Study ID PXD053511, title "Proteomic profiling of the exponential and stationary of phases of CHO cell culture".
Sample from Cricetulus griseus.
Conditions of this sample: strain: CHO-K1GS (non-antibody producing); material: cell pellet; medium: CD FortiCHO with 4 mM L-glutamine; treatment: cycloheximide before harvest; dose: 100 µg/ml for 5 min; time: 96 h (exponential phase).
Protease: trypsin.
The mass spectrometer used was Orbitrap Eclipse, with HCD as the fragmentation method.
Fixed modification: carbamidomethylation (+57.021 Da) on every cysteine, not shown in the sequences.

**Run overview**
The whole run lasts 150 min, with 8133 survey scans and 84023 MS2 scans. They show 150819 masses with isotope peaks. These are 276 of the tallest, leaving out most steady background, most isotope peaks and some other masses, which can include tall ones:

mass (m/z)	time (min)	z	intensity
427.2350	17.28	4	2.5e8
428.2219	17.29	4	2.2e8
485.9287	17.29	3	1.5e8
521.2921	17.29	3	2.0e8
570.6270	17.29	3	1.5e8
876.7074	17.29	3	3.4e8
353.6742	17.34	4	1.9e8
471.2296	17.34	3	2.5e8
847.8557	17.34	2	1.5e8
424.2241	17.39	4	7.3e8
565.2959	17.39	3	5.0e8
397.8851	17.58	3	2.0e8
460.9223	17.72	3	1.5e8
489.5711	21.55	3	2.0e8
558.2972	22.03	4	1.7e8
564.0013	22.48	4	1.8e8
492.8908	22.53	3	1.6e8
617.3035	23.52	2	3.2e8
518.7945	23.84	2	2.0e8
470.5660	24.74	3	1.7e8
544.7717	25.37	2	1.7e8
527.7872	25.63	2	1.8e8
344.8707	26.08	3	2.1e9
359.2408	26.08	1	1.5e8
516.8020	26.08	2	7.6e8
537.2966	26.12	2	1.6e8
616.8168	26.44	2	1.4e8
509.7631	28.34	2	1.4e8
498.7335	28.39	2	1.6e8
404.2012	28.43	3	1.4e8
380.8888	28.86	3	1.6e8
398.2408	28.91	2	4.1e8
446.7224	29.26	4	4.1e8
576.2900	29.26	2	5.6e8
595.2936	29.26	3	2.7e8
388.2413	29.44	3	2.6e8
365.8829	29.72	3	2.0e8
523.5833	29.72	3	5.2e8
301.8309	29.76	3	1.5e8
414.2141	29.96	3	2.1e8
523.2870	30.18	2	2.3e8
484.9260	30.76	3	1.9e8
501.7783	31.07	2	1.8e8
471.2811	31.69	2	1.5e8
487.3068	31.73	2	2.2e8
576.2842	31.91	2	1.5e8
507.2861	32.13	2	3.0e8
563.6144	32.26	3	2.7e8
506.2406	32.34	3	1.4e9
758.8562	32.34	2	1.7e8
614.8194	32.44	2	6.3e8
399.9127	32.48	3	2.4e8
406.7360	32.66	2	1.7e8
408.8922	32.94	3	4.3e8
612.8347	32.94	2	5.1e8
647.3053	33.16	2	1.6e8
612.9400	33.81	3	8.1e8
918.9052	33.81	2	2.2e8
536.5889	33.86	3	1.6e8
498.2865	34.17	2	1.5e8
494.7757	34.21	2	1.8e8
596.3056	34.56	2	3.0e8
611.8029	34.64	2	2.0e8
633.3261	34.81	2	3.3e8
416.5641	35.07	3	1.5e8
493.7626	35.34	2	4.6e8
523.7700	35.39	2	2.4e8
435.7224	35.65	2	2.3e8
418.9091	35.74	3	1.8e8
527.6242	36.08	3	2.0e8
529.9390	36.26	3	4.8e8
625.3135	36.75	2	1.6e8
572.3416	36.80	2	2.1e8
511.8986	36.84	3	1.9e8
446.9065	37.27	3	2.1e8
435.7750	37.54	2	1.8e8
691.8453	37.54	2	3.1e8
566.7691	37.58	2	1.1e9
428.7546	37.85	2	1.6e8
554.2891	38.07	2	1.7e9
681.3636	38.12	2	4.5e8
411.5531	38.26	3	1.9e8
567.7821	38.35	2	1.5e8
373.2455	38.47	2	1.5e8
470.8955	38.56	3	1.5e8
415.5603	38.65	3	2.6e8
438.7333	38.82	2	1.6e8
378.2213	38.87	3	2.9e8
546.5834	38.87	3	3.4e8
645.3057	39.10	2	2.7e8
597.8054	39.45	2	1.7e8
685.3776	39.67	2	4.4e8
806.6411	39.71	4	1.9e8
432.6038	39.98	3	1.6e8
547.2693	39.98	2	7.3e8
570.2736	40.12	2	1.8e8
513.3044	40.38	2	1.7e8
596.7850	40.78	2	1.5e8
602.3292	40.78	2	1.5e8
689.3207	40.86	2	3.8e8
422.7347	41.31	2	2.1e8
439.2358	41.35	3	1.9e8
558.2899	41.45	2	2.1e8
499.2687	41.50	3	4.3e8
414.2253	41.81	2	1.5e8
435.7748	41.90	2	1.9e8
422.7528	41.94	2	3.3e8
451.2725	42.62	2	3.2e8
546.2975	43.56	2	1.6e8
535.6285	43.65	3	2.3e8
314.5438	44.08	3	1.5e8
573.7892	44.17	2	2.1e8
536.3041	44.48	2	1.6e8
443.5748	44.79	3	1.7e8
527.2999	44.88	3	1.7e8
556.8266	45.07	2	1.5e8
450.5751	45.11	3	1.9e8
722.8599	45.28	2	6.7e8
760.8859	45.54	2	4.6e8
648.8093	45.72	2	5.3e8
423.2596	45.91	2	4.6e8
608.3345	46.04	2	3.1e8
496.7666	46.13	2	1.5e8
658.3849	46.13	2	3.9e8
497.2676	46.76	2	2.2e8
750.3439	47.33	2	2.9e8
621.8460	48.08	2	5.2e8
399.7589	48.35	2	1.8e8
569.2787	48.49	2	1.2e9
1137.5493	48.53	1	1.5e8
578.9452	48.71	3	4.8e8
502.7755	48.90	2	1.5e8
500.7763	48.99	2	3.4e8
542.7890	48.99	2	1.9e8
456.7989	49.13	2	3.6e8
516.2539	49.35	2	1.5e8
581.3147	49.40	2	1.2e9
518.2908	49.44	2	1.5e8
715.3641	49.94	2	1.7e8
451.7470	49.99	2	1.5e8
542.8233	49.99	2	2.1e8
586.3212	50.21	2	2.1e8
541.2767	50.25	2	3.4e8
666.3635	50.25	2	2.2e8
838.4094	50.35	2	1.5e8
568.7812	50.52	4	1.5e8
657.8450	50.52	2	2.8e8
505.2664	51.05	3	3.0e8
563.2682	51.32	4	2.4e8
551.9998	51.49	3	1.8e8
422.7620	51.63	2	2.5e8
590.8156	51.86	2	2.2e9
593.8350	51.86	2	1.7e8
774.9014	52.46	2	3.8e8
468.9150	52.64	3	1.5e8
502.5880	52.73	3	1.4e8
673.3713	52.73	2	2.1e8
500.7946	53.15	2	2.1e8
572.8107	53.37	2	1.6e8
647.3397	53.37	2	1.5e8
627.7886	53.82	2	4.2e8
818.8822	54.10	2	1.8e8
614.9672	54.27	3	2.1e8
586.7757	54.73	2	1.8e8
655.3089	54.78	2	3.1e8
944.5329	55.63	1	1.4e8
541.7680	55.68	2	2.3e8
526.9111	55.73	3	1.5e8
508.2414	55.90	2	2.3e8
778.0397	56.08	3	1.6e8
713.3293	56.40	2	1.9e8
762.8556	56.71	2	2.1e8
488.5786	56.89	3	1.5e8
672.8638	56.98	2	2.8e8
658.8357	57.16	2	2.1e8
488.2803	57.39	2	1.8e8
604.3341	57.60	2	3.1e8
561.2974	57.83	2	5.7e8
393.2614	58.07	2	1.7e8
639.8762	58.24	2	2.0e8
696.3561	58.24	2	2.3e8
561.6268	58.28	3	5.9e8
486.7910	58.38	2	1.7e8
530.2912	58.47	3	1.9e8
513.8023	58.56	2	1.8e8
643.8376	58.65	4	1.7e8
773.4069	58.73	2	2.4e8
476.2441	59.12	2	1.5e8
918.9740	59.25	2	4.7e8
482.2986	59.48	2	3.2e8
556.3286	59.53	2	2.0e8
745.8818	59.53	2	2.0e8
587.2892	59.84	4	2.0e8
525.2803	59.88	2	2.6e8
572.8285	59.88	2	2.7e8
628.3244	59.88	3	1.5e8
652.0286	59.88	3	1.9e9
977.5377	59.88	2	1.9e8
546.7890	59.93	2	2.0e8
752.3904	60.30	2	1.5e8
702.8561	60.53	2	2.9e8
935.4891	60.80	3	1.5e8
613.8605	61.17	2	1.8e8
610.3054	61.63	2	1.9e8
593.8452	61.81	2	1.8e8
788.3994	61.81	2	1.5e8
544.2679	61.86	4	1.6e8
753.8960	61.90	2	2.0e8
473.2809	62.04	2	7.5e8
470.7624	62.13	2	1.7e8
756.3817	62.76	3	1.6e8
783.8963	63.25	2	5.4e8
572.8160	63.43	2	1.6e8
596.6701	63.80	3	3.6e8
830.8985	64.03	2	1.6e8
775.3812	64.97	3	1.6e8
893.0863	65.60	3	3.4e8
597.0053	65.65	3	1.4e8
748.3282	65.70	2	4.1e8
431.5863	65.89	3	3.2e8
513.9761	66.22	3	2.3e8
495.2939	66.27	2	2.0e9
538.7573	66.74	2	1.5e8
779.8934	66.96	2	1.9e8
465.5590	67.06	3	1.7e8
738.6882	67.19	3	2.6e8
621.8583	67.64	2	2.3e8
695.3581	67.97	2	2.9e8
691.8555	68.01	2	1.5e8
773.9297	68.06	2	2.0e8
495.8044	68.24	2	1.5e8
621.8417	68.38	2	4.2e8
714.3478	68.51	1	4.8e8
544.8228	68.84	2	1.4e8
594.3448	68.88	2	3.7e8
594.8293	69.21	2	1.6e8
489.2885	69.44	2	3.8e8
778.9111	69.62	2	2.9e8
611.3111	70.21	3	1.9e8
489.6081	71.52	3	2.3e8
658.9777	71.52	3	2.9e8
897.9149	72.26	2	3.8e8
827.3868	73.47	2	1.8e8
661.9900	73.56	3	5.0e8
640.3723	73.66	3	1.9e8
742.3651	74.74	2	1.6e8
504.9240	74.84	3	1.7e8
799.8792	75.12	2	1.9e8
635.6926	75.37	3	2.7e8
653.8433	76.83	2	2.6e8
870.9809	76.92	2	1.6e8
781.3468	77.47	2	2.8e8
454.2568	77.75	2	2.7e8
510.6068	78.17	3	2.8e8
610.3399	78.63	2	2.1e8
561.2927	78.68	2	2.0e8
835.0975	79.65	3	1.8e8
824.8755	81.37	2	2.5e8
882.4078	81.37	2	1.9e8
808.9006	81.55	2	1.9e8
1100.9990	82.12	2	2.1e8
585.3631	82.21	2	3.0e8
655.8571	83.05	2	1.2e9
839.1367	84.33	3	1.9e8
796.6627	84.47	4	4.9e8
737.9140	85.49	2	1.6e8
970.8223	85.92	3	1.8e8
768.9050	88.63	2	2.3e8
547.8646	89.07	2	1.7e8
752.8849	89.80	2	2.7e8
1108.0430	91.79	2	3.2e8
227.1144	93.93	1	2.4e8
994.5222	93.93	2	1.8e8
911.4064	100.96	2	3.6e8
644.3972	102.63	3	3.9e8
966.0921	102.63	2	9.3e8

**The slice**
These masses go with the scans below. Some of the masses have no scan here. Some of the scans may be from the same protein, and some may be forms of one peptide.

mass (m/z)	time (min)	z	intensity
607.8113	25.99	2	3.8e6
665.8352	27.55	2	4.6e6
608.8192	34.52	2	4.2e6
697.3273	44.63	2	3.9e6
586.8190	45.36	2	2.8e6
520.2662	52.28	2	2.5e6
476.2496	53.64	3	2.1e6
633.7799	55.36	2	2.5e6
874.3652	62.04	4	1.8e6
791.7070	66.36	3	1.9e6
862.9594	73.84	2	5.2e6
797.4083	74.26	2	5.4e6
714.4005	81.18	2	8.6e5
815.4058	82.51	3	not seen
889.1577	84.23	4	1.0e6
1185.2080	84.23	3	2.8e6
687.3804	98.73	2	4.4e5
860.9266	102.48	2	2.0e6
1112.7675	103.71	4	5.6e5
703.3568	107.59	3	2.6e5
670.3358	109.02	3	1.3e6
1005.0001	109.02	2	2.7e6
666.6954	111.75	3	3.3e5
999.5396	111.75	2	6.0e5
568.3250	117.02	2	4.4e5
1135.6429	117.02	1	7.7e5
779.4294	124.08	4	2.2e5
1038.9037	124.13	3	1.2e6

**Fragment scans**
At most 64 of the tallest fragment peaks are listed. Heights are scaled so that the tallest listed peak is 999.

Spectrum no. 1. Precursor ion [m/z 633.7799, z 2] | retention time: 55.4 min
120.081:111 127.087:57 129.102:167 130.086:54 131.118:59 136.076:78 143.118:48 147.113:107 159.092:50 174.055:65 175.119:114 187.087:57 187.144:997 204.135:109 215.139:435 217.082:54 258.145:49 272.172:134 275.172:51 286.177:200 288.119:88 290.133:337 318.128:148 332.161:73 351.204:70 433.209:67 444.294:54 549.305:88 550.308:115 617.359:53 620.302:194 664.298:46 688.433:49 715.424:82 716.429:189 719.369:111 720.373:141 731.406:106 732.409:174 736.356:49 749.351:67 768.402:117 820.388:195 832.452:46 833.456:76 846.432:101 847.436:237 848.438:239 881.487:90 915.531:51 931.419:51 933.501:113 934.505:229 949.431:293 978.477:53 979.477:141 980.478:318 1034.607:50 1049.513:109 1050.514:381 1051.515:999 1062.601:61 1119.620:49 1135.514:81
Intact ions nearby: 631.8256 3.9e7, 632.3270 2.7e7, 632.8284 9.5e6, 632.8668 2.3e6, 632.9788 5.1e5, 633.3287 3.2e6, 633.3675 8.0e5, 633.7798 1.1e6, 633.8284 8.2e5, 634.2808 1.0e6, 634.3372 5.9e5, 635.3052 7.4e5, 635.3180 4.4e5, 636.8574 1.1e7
Candidate peptides:
* MWEAEDMVQK: 99%
Protein: Mitotic spindle assembly checkpoint protein MAD1 (MAD1L1, Q80YF0)
Marked peaks:
- y1-18, 129.102
- y1-17, 130.086
- y1, 147.113
- immonium W, 159.092
- y2-17, 258.145
- y2, 275.172
- a2, 290.133
- b2, 318.128
- y5, 620.302
- y6, 749.351
- y7, 820.388
- y8-18, 931.419
- y8, 949.431
- y9, 1135.514

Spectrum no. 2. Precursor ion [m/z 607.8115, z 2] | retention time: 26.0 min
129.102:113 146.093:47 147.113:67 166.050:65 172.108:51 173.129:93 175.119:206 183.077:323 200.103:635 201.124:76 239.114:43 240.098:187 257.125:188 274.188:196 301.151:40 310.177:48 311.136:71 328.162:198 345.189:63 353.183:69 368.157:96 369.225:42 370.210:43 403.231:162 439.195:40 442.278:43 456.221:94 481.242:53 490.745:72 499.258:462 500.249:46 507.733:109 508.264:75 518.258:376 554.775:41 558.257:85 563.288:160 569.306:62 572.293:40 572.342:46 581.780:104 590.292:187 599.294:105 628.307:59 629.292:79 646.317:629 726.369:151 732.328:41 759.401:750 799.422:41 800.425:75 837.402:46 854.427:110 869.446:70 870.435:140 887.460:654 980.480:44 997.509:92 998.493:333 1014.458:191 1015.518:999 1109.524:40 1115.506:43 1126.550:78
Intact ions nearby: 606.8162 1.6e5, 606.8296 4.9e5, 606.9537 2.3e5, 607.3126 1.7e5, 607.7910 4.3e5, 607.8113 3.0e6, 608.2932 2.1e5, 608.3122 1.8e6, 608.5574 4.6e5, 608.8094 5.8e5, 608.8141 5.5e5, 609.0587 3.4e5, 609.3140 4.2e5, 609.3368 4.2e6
Candidate peptides:
* AQQQLQDEVR: 99%
Protein: Mitotic spindle assembly checkpoint protein MAD1 (MAD1L1, Q80YF0)
Marked peaks:
- a2, 172.108
- y1, 175.119
- b2-17, 183.077
- b2, 200.103
- int QQ, 257.125
- y2, 274.188
- b3-17, 311.136
- b3, 328.162
- int QQL, 370.210
- y3, 403.231
- b4-17, 439.195
- b4, 456.221
- y8-18^2, 499.258
- y4-18, 500.249
- y8^2, 508.264
- y4, 518.258
- y9-18^2, 563.288
- b5, 569.306
- y9^2, 572.293
- p-17^2, 599.294
- y5-18, 628.307
- y5-17, 629.292
- y5, 646.317
- y6, 759.401
- y7-18, 869.446
- y7-17, 870.435
- y7, 887.460
- y8-18, 997.509
- y8-17, 998.493
- y8, 1015.518
- y9-17, 1126.550

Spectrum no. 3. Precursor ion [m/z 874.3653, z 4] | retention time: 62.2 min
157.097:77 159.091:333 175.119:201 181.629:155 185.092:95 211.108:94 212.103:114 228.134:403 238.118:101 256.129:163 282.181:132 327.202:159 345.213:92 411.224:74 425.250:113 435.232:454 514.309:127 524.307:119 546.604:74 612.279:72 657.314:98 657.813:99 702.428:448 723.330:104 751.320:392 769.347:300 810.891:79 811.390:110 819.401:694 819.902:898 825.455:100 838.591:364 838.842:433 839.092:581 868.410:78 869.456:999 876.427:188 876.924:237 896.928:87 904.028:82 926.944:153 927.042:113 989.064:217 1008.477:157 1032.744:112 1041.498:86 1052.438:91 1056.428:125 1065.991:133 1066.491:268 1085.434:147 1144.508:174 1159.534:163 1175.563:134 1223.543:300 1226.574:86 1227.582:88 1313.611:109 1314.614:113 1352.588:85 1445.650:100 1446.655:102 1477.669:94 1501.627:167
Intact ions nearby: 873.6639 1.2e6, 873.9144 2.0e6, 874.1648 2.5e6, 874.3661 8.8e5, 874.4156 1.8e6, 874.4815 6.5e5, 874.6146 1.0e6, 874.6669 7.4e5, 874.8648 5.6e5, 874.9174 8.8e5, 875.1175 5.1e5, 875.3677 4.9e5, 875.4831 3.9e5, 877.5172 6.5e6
Candidate peptides:
* AAPSAMWACQHCTFMNQPGTGHCEMCSLPR selected as M+1: 85%
* anything else: 15%
Protein: Nuclear protein localization protein 4 homolog (Nploc4, A0A8C2LCJ9)
Marked peaks:
- immonium W, 159.091
- y1, 175.119
- y4-17^2, 228.134
- y13^2, 751.320
- y28^4, 838.591
- y28^4 iso1, 838.842
- y28^4 iso2, 839.092
- y23^3, 927.042
- y24^3, 989.064
- y25^3, 1032.744
- y8, 1052.438
- y26^3, 1056.428
- y27^3, 1085.434
- y13, 1501.627

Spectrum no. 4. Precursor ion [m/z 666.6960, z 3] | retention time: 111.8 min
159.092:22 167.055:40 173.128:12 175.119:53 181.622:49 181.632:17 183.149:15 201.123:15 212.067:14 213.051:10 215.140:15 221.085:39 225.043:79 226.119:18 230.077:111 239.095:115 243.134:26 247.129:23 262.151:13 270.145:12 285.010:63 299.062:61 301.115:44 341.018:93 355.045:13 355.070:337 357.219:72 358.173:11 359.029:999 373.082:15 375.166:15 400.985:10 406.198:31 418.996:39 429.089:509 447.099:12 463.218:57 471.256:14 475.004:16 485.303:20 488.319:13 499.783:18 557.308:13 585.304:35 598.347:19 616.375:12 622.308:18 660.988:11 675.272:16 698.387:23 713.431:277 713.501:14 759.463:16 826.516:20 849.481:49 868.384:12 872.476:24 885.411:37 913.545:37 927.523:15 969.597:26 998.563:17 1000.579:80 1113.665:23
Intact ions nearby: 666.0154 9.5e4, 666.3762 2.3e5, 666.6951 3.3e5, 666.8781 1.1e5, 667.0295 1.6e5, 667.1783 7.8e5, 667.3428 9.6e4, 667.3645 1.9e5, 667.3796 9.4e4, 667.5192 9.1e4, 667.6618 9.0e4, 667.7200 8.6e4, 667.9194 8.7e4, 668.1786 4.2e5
Candidate peptides:
* DNAPGYGPIISSLPQLLSR: 99%
Protein: Cleavage and polyadenylation specificity factor subunit 5 (Nudt21, A0A061IC83)
Marked peaks:
- y1, 175.119
- b2-18, 212.067
- b2-17, 213.051
- int APG, 226.119
- b2, 230.077
- y2, 262.151
- b3, 301.115
- y6^2, 357.219
- int PGYG, 375.166
- y4, 488.319
- int PGYGPI, 585.304
- y5, 616.375
- b7, 675.272
- y6, 713.431
- y7, 826.516
- y16^2, 849.481
- b9-17, 868.384
- b9, 885.411
- y8, 913.545
- y9, 1000.579
- y10, 1113.665

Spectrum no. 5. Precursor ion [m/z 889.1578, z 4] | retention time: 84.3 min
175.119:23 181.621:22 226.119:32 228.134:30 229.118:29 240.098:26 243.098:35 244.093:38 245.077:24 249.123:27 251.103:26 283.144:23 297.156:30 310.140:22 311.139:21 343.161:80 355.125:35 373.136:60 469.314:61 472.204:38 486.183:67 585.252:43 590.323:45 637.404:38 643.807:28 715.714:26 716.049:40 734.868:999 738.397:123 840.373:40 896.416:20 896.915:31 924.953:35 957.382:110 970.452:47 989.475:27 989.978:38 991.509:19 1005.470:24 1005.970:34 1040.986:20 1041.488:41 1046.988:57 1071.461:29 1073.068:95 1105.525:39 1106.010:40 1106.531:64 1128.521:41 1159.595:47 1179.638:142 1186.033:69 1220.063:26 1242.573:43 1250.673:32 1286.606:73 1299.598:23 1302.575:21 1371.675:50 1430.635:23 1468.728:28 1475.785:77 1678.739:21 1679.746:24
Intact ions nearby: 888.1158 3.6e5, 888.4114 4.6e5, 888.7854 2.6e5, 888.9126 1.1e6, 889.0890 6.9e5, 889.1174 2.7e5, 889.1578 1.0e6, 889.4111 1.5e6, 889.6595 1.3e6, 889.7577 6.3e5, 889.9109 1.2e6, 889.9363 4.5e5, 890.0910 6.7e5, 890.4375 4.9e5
Candidate peptides:
* (+42.01)-AEQDVENELLDYDEDEEPQAPQESTPAPPKK: 99%
Protein: RNA helicase (H671_3g9859, A0A061IEQ4)
Marked peaks:
- b2, 243.098
- int PQA, 297.156
- a3, 343.161
- int EQD-18, 355.125
- int EQD, 373.136
- y4, 469.314
- int EQDV, 472.204
- b4, 486.183
- b5, 585.252
- y11^2, 590.323
- y6, 637.404
- y14^2, 738.397
- y17^2, 924.953
- b8, 957.382
- y18^2, 989.475
- y18^2 iso1, 989.978
- y19^2, 1046.988
- y20^2, 1128.521
- y11, 1179.638
- y21^2, 1186.033
- y22^2, 1242.573
- y12, 1250.673
- y14, 1475.785

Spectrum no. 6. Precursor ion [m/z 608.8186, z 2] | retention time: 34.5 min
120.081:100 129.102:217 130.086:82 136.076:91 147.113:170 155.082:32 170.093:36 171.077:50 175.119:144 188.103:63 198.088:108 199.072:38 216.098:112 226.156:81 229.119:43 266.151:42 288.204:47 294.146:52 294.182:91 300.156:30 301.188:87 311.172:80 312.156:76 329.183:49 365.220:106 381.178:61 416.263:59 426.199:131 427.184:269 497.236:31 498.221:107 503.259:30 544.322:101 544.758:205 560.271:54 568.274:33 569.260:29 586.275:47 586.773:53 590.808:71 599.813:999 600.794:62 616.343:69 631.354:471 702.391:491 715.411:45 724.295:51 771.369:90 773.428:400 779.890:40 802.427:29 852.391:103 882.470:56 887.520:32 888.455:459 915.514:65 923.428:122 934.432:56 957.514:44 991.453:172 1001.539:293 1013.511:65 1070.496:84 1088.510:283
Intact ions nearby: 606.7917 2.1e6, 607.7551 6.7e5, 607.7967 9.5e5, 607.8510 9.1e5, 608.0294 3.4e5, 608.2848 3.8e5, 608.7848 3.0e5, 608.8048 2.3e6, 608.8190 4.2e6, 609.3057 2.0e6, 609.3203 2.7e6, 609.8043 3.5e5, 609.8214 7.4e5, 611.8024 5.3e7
Candidate peptides:
* QSLDAASQQLR: 99%
Protein: Mitotic spindle assembly checkpoint protein MAD1 (MAD1L1, Q80YF0)
Marked peaks:
- y1, 175.119
- a2, 188.103
- b2-18, 198.088
- b2-17, 199.072
- b2, 216.098
- int LD, 229.119
- y2, 288.204
- int LDA, 300.156
- a3, 301.188
- b3-18, 311.172
- b3-17, 312.156
- b3, 329.183
- y3, 416.263
- b4-18, 426.199
- b4-17, 427.184
- b5-18, 497.236
- b5-17, 498.221
- y4, 544.322
- b6-18, 568.274
- b6-17, 569.260
- p-18^2, 599.813
- y5, 631.354
- y6, 702.391
- y7, 773.428
- y8, 888.455
- y9, 1001.539
Probable second peptide in the scan: KPGYGAYDAFK (2+, m/z 608.81): y1 147.113, b2 226.156, y2 294.182, y3 365.220, b5 503.259, y7 771.369, b8 852.391, b9 923.428, y8 934.432, y9 991.453, b10 1070.496, y10 1088.510

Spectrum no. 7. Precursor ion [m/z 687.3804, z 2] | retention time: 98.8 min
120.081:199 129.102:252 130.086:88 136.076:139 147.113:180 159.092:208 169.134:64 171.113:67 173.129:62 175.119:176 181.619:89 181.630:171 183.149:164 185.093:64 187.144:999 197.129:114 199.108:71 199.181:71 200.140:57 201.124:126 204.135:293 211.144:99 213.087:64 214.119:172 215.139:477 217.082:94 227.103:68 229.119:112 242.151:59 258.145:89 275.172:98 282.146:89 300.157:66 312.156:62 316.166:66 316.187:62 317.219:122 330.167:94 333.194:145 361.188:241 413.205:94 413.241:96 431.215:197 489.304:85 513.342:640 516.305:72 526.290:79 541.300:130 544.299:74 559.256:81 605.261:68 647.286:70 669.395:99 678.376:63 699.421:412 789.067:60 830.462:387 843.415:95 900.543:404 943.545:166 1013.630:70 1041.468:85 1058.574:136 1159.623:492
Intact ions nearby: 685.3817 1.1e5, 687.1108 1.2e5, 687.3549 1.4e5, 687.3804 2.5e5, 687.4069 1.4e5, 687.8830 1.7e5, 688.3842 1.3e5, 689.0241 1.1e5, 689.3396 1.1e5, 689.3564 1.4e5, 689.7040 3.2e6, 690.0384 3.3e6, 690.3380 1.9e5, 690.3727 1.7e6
Candidate peptides:
* TLTDIMWPVIGK: 99%
Protein: Bifunctional coenzyme A synthase (Coasy, G3HLX5)
Marked peaks:
- y1-18, 129.102
- y1-17, 130.086
- y1, 147.113
- immonium W, 159.092
- int IG, 171.113
- a2, 187.144
- b2-18, 197.129
- int DI-28, 201.124
- y2, 204.135
- b2, 215.139
- int TD, 217.082
- int DI, 229.119
- int LTD-18, 312.156
- b3, 316.187
- y3, 317.219
- int LTD, 330.167
- b4-18, 413.205
- b4, 431.215
- y5, 513.342
- a5, 516.305
- b5-18, 526.290
- b5, 544.299
- p-18^2, 678.376
- y6, 699.421
- y7, 830.462
- b7-18, 843.415
- y8, 943.545
- y9, 1058.574
- y10, 1159.623

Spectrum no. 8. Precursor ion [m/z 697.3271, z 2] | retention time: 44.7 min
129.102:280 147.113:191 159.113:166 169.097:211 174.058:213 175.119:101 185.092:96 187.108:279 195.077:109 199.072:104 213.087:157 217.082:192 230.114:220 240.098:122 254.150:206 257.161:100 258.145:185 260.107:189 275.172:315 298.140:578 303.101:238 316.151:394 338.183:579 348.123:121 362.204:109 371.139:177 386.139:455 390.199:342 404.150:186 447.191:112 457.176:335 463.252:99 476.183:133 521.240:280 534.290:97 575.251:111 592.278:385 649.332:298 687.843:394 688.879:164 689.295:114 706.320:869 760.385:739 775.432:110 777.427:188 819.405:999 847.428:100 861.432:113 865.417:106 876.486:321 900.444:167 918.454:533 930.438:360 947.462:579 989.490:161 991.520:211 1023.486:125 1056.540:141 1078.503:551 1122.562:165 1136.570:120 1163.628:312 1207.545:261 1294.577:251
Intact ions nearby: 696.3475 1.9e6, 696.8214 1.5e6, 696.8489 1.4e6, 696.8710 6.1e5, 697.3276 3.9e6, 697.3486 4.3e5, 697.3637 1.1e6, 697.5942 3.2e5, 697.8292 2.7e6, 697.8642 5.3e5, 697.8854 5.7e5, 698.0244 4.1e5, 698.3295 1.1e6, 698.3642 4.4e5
Candidate peptides:
* VSEMQLNAMDQK: 99%
Protein: Mitotic spindle assembly checkpoint protein MAD1 (MAD1L1, Q80YF0)
Marked peaks:
- y1-18, 129.102
- y1, 147.113
- a2, 159.113
- b2-18, 169.097
- b2, 187.108
- int SE-18, 199.072
- int SE, 217.082
- y2-18, 257.161
- y2-17, 258.145
- int MQ, 260.107
- y2, 275.172
- b3-18, 298.140
- b3, 316.151
- int SEM, 348.123
- y3, 390.199
- b4, 447.191
- int SEMQ, 476.183
- y4, 521.240
- b5, 575.251
- y5, 592.278
- y6-17, 689.295
- y6, 706.320
- y7, 819.405
- y8-17, 930.438
- y8, 947.462
- y9, 1078.503
- y10, 1207.545
- y11, 1294.577

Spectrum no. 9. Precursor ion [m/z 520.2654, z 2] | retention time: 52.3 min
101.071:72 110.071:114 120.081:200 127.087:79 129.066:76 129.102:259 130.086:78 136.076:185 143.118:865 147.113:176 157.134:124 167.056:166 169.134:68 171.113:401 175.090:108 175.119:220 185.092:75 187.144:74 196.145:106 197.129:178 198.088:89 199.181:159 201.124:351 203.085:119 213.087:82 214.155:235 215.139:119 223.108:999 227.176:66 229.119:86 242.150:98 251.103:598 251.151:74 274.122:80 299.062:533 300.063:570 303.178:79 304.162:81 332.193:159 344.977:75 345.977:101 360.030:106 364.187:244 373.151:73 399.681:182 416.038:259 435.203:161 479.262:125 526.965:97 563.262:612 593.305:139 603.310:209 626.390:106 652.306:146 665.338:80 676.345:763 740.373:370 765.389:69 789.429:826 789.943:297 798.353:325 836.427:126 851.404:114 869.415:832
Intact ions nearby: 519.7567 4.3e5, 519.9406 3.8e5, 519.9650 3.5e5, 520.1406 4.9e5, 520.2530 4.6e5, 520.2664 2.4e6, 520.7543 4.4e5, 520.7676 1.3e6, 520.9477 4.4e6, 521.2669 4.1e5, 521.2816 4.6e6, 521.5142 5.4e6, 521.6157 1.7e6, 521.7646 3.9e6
Candidate peptides:
* SYLIQMER: 99%
Protein: Mitotic spindle assembly checkpoint protein MAD1 (MAD1L1, Q80YF0)
Marked peaks:
- immonium Q, 101.071
- immonium Y, 136.076
- y1, 175.119
- a2, 223.108
- b2, 251.103
- y2, 304.162
- b3, 364.187
- y3, 435.203
- y4, 563.262
- y5, 676.345
- y6, 789.429

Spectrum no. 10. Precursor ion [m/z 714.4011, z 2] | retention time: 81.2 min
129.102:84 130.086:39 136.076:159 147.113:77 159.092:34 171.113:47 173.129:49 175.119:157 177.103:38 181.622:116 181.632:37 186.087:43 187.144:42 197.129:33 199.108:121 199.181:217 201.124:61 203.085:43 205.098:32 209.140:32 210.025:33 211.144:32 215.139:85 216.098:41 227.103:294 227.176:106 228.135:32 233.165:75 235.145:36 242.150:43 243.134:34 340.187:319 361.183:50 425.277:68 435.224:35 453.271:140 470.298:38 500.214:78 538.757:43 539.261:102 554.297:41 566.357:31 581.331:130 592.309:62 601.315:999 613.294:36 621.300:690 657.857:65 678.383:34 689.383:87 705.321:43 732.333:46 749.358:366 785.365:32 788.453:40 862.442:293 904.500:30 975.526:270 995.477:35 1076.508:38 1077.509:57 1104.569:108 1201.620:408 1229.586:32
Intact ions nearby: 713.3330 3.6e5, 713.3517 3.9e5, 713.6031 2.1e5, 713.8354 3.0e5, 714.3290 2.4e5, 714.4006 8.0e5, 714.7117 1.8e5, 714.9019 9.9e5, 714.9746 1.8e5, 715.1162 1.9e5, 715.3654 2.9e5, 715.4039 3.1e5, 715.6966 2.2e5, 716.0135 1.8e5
Candidate peptides:
* LLPELLQPYGER: 99%
Protein: Bifunctional coenzyme A synthase (Coasy, G3HLX5)
Marked peaks:
- immonium Y, 136.076
- y1, 175.119
- int PE-28, 199.108
- a2, 199.181
- int LP, 211.144
- int EL-28, 215.139
- int PE, 227.103
- b2, 227.176
- int LQ, 242.150
- int EL, 243.134
- int LPE, 340.187
- y3, 361.183
- a4, 425.277
- b4, 453.271
- b5, 566.357
- int PELLQ, 581.331
- y10-18^2, 592.309
- y10^2, 601.315
- y5, 621.300
- y11^2, 657.857
- int PELLQP, 678.383
- y6-17, 732.333
- y6, 749.358
- y7, 862.442
- y8, 975.526
- y9, 1104.569
- y10, 1201.620

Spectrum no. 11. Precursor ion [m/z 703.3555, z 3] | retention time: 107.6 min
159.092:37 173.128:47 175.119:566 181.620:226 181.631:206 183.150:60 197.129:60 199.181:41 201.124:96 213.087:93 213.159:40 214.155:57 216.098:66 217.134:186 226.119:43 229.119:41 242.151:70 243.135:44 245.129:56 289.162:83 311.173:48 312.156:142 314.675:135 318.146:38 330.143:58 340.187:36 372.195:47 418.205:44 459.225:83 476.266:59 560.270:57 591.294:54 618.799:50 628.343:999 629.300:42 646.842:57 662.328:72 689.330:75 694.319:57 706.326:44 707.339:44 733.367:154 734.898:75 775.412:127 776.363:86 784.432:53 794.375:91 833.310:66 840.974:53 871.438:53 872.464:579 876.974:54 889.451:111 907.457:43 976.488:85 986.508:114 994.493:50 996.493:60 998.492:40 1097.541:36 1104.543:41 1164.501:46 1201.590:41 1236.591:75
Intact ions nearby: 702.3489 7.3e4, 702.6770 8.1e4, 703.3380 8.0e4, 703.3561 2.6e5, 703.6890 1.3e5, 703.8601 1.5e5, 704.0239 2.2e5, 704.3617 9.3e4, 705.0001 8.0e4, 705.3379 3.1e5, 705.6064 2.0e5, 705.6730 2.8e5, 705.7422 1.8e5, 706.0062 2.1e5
Candidate peptides:
* DPVFTFSISQNPFPIENR: 99%
Protein: Nuclear protein localization protein 4 homolog (Nploc4, A0A8C2LCJ9)
Marked peaks:
- int SI-28, 173.128
- y1, 175.119
- int PV, 197.129
- int SI, 201.124
- b2, 213.087
- int SQ, 216.098
- int PF-28, 217.134
- int IE, 243.135
- int PF, 245.129
- y2, 289.162
- b3, 312.156
- y5^2, 314.675
- int SQN, 330.143
- int PIE, 340.187
- y3, 418.205
- b4, 459.225
- b5, 560.270
- y5, 628.343
- b6-18, 689.330
- b6, 707.339
- y6, 775.412
- b7-18, 776.363
- b7, 794.375
- y7, 872.464
- b8-18, 889.451
- b8, 907.457
- b9-18, 976.488
- y8, 986.508
- b9, 994.493
- y9-17, 1097.541
- b10-18, 1104.543
- y10, 1201.590
- b11, 1236.591

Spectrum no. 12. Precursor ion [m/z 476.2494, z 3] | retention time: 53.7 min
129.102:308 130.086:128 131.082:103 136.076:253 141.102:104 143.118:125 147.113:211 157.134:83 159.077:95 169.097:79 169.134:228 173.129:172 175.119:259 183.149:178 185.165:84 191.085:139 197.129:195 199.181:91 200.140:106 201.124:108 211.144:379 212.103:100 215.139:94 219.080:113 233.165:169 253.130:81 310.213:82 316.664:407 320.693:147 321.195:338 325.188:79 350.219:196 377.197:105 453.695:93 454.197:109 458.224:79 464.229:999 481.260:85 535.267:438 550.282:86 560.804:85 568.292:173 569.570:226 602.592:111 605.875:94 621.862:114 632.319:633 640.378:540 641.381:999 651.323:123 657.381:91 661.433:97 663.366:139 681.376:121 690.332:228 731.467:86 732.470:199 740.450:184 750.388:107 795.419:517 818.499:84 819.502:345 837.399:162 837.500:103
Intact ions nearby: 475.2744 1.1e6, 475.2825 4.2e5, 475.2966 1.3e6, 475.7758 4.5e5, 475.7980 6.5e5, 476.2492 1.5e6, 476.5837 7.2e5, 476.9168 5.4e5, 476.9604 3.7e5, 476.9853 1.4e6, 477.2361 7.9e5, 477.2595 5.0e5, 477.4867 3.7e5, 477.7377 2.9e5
Candidate peptides:
* VLHMSLNPASMAR: 99%
Protein: Mitotic spindle assembly checkpoint protein MAD1 (MAD1L1, Q80YF0)
Marked peaks:
- y1, 175.119
- a2, 185.165
- y6^2, 316.664
- int LNP, 325.188
- b3, 350.219
- y3, 377.197
- y4, 464.229
- b4, 481.260
- y5, 535.267
- b5-18, 550.282
- b5, 568.292
- y6, 632.319
- b6-18, 663.366
- b6, 681.376
- b7, 795.419

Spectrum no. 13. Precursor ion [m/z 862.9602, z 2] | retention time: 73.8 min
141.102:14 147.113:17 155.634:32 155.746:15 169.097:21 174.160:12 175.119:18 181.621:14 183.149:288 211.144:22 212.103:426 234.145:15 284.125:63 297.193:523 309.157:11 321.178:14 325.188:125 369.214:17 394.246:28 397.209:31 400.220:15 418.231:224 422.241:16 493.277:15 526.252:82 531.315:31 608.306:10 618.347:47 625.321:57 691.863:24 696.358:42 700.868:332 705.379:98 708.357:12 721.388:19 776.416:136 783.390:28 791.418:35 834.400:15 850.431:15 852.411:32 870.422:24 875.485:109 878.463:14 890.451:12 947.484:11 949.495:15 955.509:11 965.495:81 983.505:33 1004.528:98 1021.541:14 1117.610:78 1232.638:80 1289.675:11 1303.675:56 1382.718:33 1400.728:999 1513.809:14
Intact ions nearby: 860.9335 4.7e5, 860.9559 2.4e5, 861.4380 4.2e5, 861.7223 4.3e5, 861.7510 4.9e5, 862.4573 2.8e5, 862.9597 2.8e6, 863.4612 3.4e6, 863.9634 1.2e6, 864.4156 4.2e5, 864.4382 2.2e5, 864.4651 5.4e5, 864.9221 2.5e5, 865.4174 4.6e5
Candidate peptides:
* GGPIPADLEVASSLPSSK: 99%
Protein: Mitotic spindle assembly checkpoint protein MAD1 (MAD1L1, Q80YF0)
Marked peaks:
- int PA-28, 141.102
- y1, 147.113
- int PA, 169.097
- int PI-28, 183.149
- int PI, 211.144
- b3, 212.103
- y2, 234.145
- int PAD, 284.125
- a4, 297.193
- y3, 321.178
- b4, 325.188
- a5, 394.246
- int IPAD, 397.209
- y4-18, 400.220
- y4, 418.231
- b5, 422.241
- b6, 493.277
- int PADLE, 526.252
- y5, 531.315
- b7, 608.306
- y6, 618.347
- int PADLEV, 625.321
- y14-18^2, 691.863
- y14^2, 700.868
- y7, 705.379
- b8, 721.388
- y8, 776.416
- b9, 850.431
- y9, 875.485
- b10, 949.495
- y10, 1004.528
- y11, 1117.610
- y12, 1232.638
- b14-18, 1289.675
- y13, 1303.675
- y14-18, 1382.718
- y14, 1400.728
- y15, 1513.809

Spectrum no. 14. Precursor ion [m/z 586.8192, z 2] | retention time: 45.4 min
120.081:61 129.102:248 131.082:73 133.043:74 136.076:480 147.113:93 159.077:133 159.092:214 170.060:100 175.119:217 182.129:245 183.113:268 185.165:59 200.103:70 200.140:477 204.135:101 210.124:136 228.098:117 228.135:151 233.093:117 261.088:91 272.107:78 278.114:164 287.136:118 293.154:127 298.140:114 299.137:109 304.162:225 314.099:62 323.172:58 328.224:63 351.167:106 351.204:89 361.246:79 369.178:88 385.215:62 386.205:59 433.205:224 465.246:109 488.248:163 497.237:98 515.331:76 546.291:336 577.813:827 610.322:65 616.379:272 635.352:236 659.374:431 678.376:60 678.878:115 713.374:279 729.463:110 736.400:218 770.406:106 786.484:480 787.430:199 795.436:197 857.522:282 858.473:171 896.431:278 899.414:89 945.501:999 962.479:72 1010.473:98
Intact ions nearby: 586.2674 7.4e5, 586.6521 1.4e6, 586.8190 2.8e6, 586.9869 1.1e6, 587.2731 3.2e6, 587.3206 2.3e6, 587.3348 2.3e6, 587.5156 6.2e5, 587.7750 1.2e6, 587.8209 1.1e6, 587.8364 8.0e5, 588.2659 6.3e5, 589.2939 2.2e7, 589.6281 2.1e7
Candidate peptides:
* QVSAQLLEER: 99%
Protein: Mitotic spindle assembly checkpoint protein MAD1 (MAD1L1, Q80YF0)
Marked peaks:
- int SA-28, 131.082
- int SA, 159.077
- y1, 175.119
- int AQ, 200.103
- a2, 200.140
- b2-18, 210.124
- b2, 228.135
- y2-17, 287.136
- b3-17, 298.140
- y2, 304.162
- b4-17, 369.178
- y6-18^2, 385.215
- b4, 386.205
- y3, 433.205
- b5-17, 497.237
- y4, 546.291
- p-18^2, 577.813
- b6-17, 610.322
- y5, 659.374
- y6-17, 770.406
- y6, 787.430
- y7, 858.473
- y8, 945.501
Probable second peptide in the scan: YNCTGLNFGK (2+, m/z 587.27): y1 147.113, y2 204.135, b2 278.114, y3 351.204, y4 465.246, y6 635.352, y7 736.400, y8 896.431, y9 1010.473

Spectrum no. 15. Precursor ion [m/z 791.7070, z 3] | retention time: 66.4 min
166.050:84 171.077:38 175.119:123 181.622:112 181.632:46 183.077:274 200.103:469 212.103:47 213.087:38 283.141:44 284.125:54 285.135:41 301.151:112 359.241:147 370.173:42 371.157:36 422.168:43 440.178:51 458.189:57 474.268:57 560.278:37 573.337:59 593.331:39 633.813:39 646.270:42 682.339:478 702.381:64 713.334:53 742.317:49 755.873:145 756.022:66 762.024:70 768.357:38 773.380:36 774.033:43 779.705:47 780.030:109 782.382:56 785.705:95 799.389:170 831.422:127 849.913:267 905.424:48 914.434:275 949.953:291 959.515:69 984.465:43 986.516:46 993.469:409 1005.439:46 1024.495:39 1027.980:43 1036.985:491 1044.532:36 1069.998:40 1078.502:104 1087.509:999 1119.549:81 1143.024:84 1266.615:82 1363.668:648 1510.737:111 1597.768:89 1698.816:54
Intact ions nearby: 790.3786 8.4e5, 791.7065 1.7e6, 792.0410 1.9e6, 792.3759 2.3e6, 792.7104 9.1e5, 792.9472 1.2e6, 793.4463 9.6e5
Candidate peptides:
* AQTSSAETSFPFCKEEVDALR: 99%
Protein: Mitotic spindle assembly checkpoint protein MAD1 (MAD1L1, Q80YF0)
Marked peaks:
- y1, 175.119
- b2-17, 183.077
- b2, 200.103
- b3-18, 283.141
- b3-17, 284.125
- b3, 301.151
- y3, 359.241
- b4-18, 370.173
- b4-17, 371.157
- b5-17, 458.189
- y4, 474.268
- y9^2, 560.278
- y5, 573.337
- y10^2, 633.813
- y11^2, 682.339
- y6, 702.381
- y12^2, 755.873
- p-18^3, 785.705
- y13^2, 799.389
- y7, 831.422
- y14^2, 849.913
- y15-18^2, 905.424
- y15^2, 914.434
- y16^2, 949.953
- y8, 959.515
- y17-18^2, 984.465
- y17^2, 993.469
- y18-18^2, 1027.980
- y18^2, 1036.985
- y19-18^2, 1078.502
- y19^2, 1087.509
- y9, 1119.549
- y20-17^2, 1143.024
- y10, 1266.615
- y11, 1363.668
- y12, 1510.737
- y13, 1597.768
- y14, 1698.816

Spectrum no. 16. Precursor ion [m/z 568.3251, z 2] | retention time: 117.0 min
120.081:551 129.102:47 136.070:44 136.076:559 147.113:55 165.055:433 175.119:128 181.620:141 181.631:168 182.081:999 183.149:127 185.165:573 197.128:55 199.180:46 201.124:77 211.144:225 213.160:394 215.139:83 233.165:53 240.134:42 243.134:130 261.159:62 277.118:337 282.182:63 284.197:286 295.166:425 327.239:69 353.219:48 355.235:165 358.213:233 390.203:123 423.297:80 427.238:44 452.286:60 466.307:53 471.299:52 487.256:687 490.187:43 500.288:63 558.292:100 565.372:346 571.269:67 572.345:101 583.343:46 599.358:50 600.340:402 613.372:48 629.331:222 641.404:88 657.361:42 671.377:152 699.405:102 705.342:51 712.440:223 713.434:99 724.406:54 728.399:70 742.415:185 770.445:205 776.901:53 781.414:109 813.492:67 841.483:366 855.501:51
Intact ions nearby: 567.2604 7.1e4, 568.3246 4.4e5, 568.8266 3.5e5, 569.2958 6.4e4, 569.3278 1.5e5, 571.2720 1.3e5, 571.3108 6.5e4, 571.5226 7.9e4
Candidate peptides:
* LVAAPLFELY: 99%
Protein: Cleavage and polyadenylation specificity factor subunit 5 (Nudt21, A0A061IC83)
Marked peaks:
- immonium F, 120.081
- immonium Y, 136.076
- y1, 182.081
- int PL-28, 183.149
- a2, 185.165
- int PL, 211.144
- b2, 213.160
- int EL-28, 215.139
- int LF-28, 233.165
- int AAP, 240.134
- int EL, 243.134
- int LF, 261.159
- int FE, 277.118
- int APL, 282.182
- b3, 284.197
- y2, 295.166
- a4, 327.239
- int AAPL, 353.219
- b4, 355.235
- int PLF, 358.213
- int LFE, 390.203
- b5, 452.286
- int PLFE, 487.256
- b6, 565.372
- int PLFEL, 600.340
- b7, 712.440
- y6, 781.414
- a8, 813.492
- b8, 841.483

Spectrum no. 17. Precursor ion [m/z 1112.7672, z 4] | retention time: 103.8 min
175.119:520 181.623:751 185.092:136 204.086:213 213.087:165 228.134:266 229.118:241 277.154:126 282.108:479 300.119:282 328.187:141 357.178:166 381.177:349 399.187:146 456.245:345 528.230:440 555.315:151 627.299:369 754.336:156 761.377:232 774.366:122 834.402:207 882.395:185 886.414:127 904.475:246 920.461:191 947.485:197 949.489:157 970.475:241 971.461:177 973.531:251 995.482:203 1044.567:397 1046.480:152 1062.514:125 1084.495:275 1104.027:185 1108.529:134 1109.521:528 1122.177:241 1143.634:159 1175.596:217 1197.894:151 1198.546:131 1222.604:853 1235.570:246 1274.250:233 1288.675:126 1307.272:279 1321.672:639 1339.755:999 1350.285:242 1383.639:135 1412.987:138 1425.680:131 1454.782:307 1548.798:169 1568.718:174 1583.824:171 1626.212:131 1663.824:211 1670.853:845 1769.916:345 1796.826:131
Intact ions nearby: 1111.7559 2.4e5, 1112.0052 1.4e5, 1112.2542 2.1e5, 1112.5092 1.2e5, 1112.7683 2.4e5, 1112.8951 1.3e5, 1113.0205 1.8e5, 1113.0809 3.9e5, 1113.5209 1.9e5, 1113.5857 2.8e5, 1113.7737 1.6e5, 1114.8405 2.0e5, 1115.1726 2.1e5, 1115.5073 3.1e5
Candidate peptides:
* DPSVEVTQDLIDESEEERFEEMPETSHLIDLPTCELSK selected as M+1: 90%
Protein: Polynucleotide phosphorylase 1 (H671_1g2803, A0A061IPL2)
Marked peaks:
- a2, 185.092
- b2, 213.087
- b3-18, 282.108
- b3, 300.119
- int VEV, 328.187
- int QDL, 357.178
- b4-18, 381.177
- b4, 399.187
- b5, 528.230
- b6, 627.299
- y7, 834.402
- y16^2, 920.461
- y8, 947.485
- y9, 1062.514
- y10, 1175.596
- y32^3, 1274.250
- y11, 1288.675
- y33^3, 1307.272
- y34^3, 1350.285

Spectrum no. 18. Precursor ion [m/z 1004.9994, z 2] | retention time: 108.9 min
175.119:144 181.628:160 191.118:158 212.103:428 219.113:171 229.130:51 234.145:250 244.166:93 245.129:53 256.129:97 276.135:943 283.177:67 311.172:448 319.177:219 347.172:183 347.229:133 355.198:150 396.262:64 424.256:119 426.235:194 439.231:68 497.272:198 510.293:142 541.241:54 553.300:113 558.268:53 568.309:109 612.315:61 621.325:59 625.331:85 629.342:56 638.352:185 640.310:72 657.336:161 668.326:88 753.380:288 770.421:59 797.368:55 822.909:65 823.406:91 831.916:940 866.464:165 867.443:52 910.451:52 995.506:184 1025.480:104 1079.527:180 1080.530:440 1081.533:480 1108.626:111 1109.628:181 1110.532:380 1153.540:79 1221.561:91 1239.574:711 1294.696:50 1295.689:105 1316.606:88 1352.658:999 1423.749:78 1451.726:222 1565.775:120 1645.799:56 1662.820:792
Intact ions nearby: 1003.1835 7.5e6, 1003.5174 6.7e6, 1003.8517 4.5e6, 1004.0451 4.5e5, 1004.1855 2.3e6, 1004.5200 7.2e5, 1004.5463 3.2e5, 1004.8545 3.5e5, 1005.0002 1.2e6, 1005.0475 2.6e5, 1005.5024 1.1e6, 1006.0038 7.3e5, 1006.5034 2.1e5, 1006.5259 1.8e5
Candidate peptides:
* AFGAPNVLEDEIDQYLSK: 99%
Protein: Nuclear protein localization protein 4 homolog (Nploc4, A0A8C2LCJ9)
Marked peaks:
- a2, 191.118
- int PN, 212.103
- b2, 219.113
- y2, 234.145
- b3, 276.135
- int PNV, 311.172
- a4, 319.177
- b4, 347.172
- y3, 347.229
- int PNVL, 424.256
- y4, 510.293
- b6-17, 541.241
- int PNVLE, 553.300
- b6, 558.268
- y5-17, 621.325
- a7, 629.342
- y5, 638.352
- b7-17, 640.310
- b7, 657.336
- y11-17^2, 668.326
- y6, 753.380
- b8, 770.421
- y14-18^2, 822.909
- y14-17^2, 823.406
- y14^2, 831.916
- y7, 866.464
- y8, 995.506
- y9, 1110.532
- y10-18, 1221.561
- y10, 1239.574
- y11, 1352.658
- y12, 1451.726
- y13, 1565.775
- y14-17, 1645.799
- y14, 1662.820

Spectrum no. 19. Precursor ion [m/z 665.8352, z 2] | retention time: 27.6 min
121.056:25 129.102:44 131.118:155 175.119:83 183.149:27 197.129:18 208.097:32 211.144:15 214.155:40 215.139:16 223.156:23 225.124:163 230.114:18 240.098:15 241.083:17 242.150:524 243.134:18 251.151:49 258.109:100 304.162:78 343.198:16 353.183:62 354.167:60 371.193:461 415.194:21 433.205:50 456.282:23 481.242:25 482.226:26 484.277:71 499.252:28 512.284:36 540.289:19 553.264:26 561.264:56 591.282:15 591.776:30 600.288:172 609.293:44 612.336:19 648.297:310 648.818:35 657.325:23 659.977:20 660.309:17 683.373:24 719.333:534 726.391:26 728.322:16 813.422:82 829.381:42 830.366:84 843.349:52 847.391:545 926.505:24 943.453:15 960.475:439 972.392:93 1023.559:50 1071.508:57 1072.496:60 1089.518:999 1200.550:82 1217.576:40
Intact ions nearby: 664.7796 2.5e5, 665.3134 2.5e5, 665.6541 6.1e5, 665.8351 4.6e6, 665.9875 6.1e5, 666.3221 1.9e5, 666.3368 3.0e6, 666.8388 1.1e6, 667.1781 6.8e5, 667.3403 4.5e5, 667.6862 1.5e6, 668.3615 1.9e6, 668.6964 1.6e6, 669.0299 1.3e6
Candidate peptides:
* IQELQASQEER: 99%
Protein: Mitotic spindle assembly checkpoint protein MAD1 (MAD1L1, Q80YF0)
Marked peaks:
- y1, 175.119
- a2, 214.155
- int EL-28, 215.139
- b2-17, 225.124
- int QE-28, 230.114
- int QE-18, 240.098
- b2, 242.150
- int EL, 243.134
- int QE, 258.109
- y2, 304.162
- a3, 343.198
- b3-18, 353.183
- b3-17, 354.167
- b3, 371.193
- y3-18, 415.194
- y3, 433.205
- a4, 456.282
- b4, 484.277
- int QELQ, 499.252
- y4, 561.264
- y10-18^2, 600.288
- y10^2, 609.293
- b5, 612.336
- y5, 648.297
- p-17^2, 657.325
- b6, 683.373
- y6, 719.333
- y7-18, 829.381
- y7-17, 830.366
- y7, 847.391
- y8-17, 943.453
- y8, 960.475
- y9-18, 1071.508
- y9-17, 1072.496
- y9, 1089.518
- y10-17, 1200.550
- y10, 1217.576

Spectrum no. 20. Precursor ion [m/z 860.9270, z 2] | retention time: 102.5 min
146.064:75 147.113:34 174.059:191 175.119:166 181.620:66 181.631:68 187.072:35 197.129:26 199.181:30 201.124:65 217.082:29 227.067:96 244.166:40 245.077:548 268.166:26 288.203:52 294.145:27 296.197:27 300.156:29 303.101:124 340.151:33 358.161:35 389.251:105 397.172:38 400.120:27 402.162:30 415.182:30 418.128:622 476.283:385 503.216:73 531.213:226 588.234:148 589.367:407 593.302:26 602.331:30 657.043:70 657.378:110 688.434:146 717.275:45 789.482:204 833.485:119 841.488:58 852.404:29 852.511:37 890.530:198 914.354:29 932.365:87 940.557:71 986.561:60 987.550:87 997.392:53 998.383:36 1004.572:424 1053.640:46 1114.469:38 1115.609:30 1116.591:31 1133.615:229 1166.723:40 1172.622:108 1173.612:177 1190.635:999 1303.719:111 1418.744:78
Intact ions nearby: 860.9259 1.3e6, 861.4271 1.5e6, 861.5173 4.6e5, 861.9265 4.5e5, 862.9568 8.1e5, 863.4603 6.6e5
Candidate peptides:
* (+42.01)-MEDLGENTTVLSTLR: 99%
Protein: Mitotic spindle assembly checkpoint protein MAD1 (MAD1L1, Q80YF0)
Marked peaks:
- a1, 146.064
- b1, 174.059
- y1, 175.119
- int GE, 187.072
- int TV, 201.124
- int ED-28, 217.082
- int ED-18, 227.067
- int ED, 245.077
- y2, 288.203
- int LGE, 300.156
- b2, 303.101
- int EDL-18, 340.151
- int EDL, 358.161
- y3, 389.251
- b3-18, 400.120
- int GENT, 402.162
- int EDLG, 415.182
- b3, 418.128
- y4, 476.283
- a4, 503.216
- b4, 531.213
- b5, 588.234
- y5, 589.367
- y6, 688.434
- b6, 717.275
- y7, 789.482
- p-17^2, 852.404
- y8, 890.530
- b8-18, 914.354
- b8, 932.365
- y9-18, 986.561
- y9-17, 987.550
- y9, 1004.572
- b10-18, 1114.469
- y10-18, 1115.609
- y10-17, 1116.591
- y10, 1133.615
- y11-18, 1172.622
- y11-17, 1173.612
- y11, 1190.635
- y12, 1303.719
- y13, 1418.744

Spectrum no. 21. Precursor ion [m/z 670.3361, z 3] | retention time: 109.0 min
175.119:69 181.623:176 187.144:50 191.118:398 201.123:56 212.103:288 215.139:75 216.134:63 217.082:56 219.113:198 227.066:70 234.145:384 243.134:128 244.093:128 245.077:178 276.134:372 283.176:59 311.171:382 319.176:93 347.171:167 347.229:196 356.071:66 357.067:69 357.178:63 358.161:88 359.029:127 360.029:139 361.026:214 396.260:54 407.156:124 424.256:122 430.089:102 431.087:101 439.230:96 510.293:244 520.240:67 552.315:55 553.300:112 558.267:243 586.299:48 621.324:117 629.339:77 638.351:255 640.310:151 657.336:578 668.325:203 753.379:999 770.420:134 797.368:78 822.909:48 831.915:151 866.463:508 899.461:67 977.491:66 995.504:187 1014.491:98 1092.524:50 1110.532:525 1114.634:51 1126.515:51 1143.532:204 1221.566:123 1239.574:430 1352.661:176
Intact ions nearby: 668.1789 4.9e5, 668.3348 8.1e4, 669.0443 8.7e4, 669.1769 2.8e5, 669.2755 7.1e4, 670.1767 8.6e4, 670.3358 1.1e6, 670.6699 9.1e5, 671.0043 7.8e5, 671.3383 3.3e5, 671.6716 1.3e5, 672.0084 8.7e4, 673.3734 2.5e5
Same neutral mass as scan 18, in a different charge state and at about the same time. The peaks in common include scan 18's y5, y6, y7, y8, y9, y10, y11 and y14^2.
Candidate peptides:
* AFGAPNVLEDEIDQYLSK: 99%
Protein: Nuclear protein localization protein 4 homolog (Nploc4, A0A8C2LCJ9)
Marked peaks:
- a2, 191.118
- int LS, 201.123
- int PN, 212.103
- int LE-28, 215.139
- y2-18, 216.134
- int ED-28, 217.082
- b2, 219.113
- int ED-18, 227.066
- y2, 234.145
- int LE, 243.134
- int DQ, 244.093
- int ED, 245.077
- b3, 276.134
- int PNV, 311.171
- a4, 319.176
- b4, 347.171
- y3, 347.229
- int IDQ, 357.178
- int LED, 358.161
- int DQY, 407.156
- int PNVL, 424.256
- y4, 510.293
- int IDQY, 520.240
- int PNVLE, 553.300
- b6, 558.267
- y5-17, 621.324
- a7, 629.339
- y5, 638.351
- b7-17, 640.310
- b7, 657.336
- y11-17^2, 668.325
- y6, 753.379
- b8, 770.420
- y14-18^2, 822.909
- y14^2, 831.915
- y7, 866.463
- b9, 899.461
- y8-18, 977.491
- y8, 995.504
- b10, 1014.491
- y9-18, 1092.524
- y9, 1110.532
- b11-17, 1126.515
- b11, 1143.532
- y10-18, 1221.566
- y10, 1239.574
- y11, 1352.661

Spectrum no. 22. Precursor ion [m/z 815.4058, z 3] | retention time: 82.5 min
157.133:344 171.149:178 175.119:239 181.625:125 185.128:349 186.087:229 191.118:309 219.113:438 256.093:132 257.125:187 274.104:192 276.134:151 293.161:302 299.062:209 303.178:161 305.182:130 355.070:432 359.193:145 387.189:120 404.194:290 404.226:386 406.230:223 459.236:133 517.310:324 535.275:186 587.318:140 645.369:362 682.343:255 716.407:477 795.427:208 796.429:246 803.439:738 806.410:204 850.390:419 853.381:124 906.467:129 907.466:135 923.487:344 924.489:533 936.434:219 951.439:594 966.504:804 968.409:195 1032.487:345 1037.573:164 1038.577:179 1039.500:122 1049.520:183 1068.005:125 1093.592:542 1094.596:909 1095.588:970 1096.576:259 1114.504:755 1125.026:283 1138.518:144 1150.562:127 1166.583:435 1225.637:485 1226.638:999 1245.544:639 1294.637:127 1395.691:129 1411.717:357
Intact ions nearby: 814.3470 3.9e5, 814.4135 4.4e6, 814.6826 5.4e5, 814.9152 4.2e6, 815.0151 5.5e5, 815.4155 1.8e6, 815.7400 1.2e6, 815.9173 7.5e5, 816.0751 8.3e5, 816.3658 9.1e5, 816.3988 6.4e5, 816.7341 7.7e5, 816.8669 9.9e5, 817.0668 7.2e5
Candidate peptides:
* AILGSYDSELTQAEYSAQLTQR: 99%
Protein: Mitotic spindle assembly checkpoint protein MAD1 (MAD1L1, Q80YF0)
Marked peaks:
- a2, 157.133
- y1, 175.119
- b2, 185.128
- y2, 303.178
- y3, 404.226
- y4, 517.310
- b6-18, 587.318
- y5, 645.369
- y6, 716.407
- y7, 803.439
- b9, 936.434
- y8, 966.504
- b10, 1049.520
- b11, 1150.562
- y10, 1166.583
- y11, 1294.637
- y12, 1395.691
Probable second peptide in the scan: FAGQMGIQLFETSAK (2+, m/z 814.41): b2 219.113, b3 276.134, y3 305.182, b4 404.194, y4 406.230, y5 535.275, y6 682.343, y7 795.427, y8 923.487, y10 1093.592

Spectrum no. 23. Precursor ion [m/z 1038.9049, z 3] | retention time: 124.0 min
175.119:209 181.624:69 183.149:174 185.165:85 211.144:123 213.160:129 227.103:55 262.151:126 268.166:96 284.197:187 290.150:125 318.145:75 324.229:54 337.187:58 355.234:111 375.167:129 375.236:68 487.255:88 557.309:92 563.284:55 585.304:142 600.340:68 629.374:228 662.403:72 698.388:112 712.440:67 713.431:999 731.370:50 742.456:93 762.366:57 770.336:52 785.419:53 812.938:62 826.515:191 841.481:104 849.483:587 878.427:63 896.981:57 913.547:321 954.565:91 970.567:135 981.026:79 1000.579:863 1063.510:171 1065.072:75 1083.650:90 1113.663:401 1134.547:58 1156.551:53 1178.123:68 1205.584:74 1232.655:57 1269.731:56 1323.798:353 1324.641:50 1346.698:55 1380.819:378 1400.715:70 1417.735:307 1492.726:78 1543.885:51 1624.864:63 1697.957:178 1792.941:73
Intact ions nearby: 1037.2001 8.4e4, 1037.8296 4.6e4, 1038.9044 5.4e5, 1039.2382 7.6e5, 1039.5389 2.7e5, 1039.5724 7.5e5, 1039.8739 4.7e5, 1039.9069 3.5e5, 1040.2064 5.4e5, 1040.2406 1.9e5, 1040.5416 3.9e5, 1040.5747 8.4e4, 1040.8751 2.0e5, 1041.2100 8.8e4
Relative to scan 4, the neutral mass is about 1116.63 Da heavier. The peaks in common include scan 4's y1, y2, y6, y7, y8, y9, y10 and y16^2. Shifted by that mass: that scan's b2 to 1346.698 (b12 here), b3 to 1417.735 (b13 here).
Candidate peptides:
* LVAAPLFELYDNAPGYGPIISSLPQLLSR: 99%
Protein: Cleavage and polyadenylation specificity factor subunit 5 (Nudt21, A0A061IC83)
Marked peaks:
- y1, 175.119
- int PL-28, 183.149
- a2, 185.165
- int PL, 211.144
- b2, 213.160
- y2, 262.151
- int GPI, 268.166
- b3, 284.197
- int PGY, 318.145
- int PII, 324.229
- b4, 355.234
- int PGYG, 375.167
- y3, 375.236
- int PLFE, 487.255
- int PGYGPI, 585.304
- int PLFEL, 600.340
- y12^2, 662.403
- b7, 712.440
- y6, 713.431
- y7, 826.515
- b8, 841.481
- y16^2, 849.483
- y8, 913.547
- b9, 954.565
- y9, 1000.579
- y10, 1113.663
- b11, 1232.655
- y12, 1323.798
- b12, 1346.698
- y13, 1380.819
- b13-17, 1400.715
- b13, 1417.735
- y14, 1543.885
- y16, 1697.957
Probable second peptide in the scan: EFLAATEPEPAPAPAPEEWLDILGNGLLR (3+, m/z 1039.54): y6 629.374, y7 742.456, b7 762.366, y9 970.567, y10 1083.650, b11 1156.551, y11 1269.731, b13 1324.641, b15 1492.726, y14 1624.864

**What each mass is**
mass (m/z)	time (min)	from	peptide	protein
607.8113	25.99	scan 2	AQQQLQDEVR	MAD1L1
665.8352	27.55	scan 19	IQELQASQEER	MAD1L1
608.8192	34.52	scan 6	QSLDAASQQLR	MAD1L1
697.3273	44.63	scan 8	VSEMQLNAMDQK	MAD1L1
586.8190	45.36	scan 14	QVSAQLLEER	MAD1L1
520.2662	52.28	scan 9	SYLIQMER	MAD1L1
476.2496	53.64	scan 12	VLHMSLNPASMAR	MAD1L1
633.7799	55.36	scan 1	MWEAEDMVQK	MAD1L1
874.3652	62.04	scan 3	AAPSAMWACQHCTFMNQPGTGHCEMCSLPR selected as M+1	Nploc4
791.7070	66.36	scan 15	AQTSSAETSFPFCKEEVDALR	MAD1L1
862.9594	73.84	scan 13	GGPIPADLEVASSLPSSK	MAD1L1
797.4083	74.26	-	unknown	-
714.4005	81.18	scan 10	LLPELLQPYGER	Coasy
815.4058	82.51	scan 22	AILGSYDSELTQAEYSAQLTQR	MAD1L1
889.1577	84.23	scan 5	(+42.01)-AEQDVENELLDYDEDEEPQAPQESTPAPPKK	RNA helicase (A0A061IEQ4)
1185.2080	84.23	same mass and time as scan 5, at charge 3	(+42.01)-AEQDVENELLDYDEDEEPQAPQESTPAPPKK	RNA helicase (A0A061IEQ4)
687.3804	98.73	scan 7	TLTDIMWPVIGK	Coasy
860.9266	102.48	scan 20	(+42.01)-MEDLGENTTVLSTLR	MAD1L1
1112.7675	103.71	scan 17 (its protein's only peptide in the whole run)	DPSVEVTQDLIDESEEERFEEMPETSHLIDLPTCELSK selected as M+1	Polynucleotide phosphorylase 1 (A0A061IPL2) (rests on one peptide)
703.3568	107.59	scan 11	DPVFTFSISQNPFPIENR	Nploc4
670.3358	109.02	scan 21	AFGAPNVLEDEIDQYLSK	Nploc4
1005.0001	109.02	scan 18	AFGAPNVLEDEIDQYLSK	Nploc4
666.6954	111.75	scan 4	DNAPGYGPIISSLPQLLSR	Nudt21
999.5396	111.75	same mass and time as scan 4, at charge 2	DNAPGYGPIISSLPQLLSR	Nudt21
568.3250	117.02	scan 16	LVAAPLFELY	Nudt21
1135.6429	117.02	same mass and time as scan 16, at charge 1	LVAAPLFELY	Nudt21
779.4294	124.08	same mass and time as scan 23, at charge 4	LVAAPLFELYDNAPGYGPIISSLPQLLSR	Nudt21
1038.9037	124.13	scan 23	LVAAPLFELYDNAPGYGPIISSLPQLLSR	Nudt21

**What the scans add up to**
- Scans 1, 2, 6, 8, 9, 12, 13, 14, 15, 19, 20 and 22: 12 peptides of Mitotic spindle assembly checkpoint protein MAD1 (MAD1L1, Q80YF0). These scans cover residues 1-15, 62-69, 136-146, 166-177, 208-218, 365-384, 413-444, 482-502, 542-554 and 581-598 of its 717 residues.
- Scans 3, 11, 18 and 21: 3 peptides of Nuclear protein localization protein 4 homolog (Nploc4, A0A8C2LCJ9). These scans cover residues 99-116, 459-476 and 578-607 of its 608 residues.
- Scans 4, 16 and 23: 3 peptides of Cleavage and polyadenylation specificity factor subunit 5 (Nudt21, A0A061IC83). These scans cover residues 193-221 of its 227 residues.
- Scans 7 and 10: 2 peptides of Bifunctional coenzyme A synthase (Coasy, G3HLX5). These scans cover residues 235-246 and 438-449 of its 563 residues.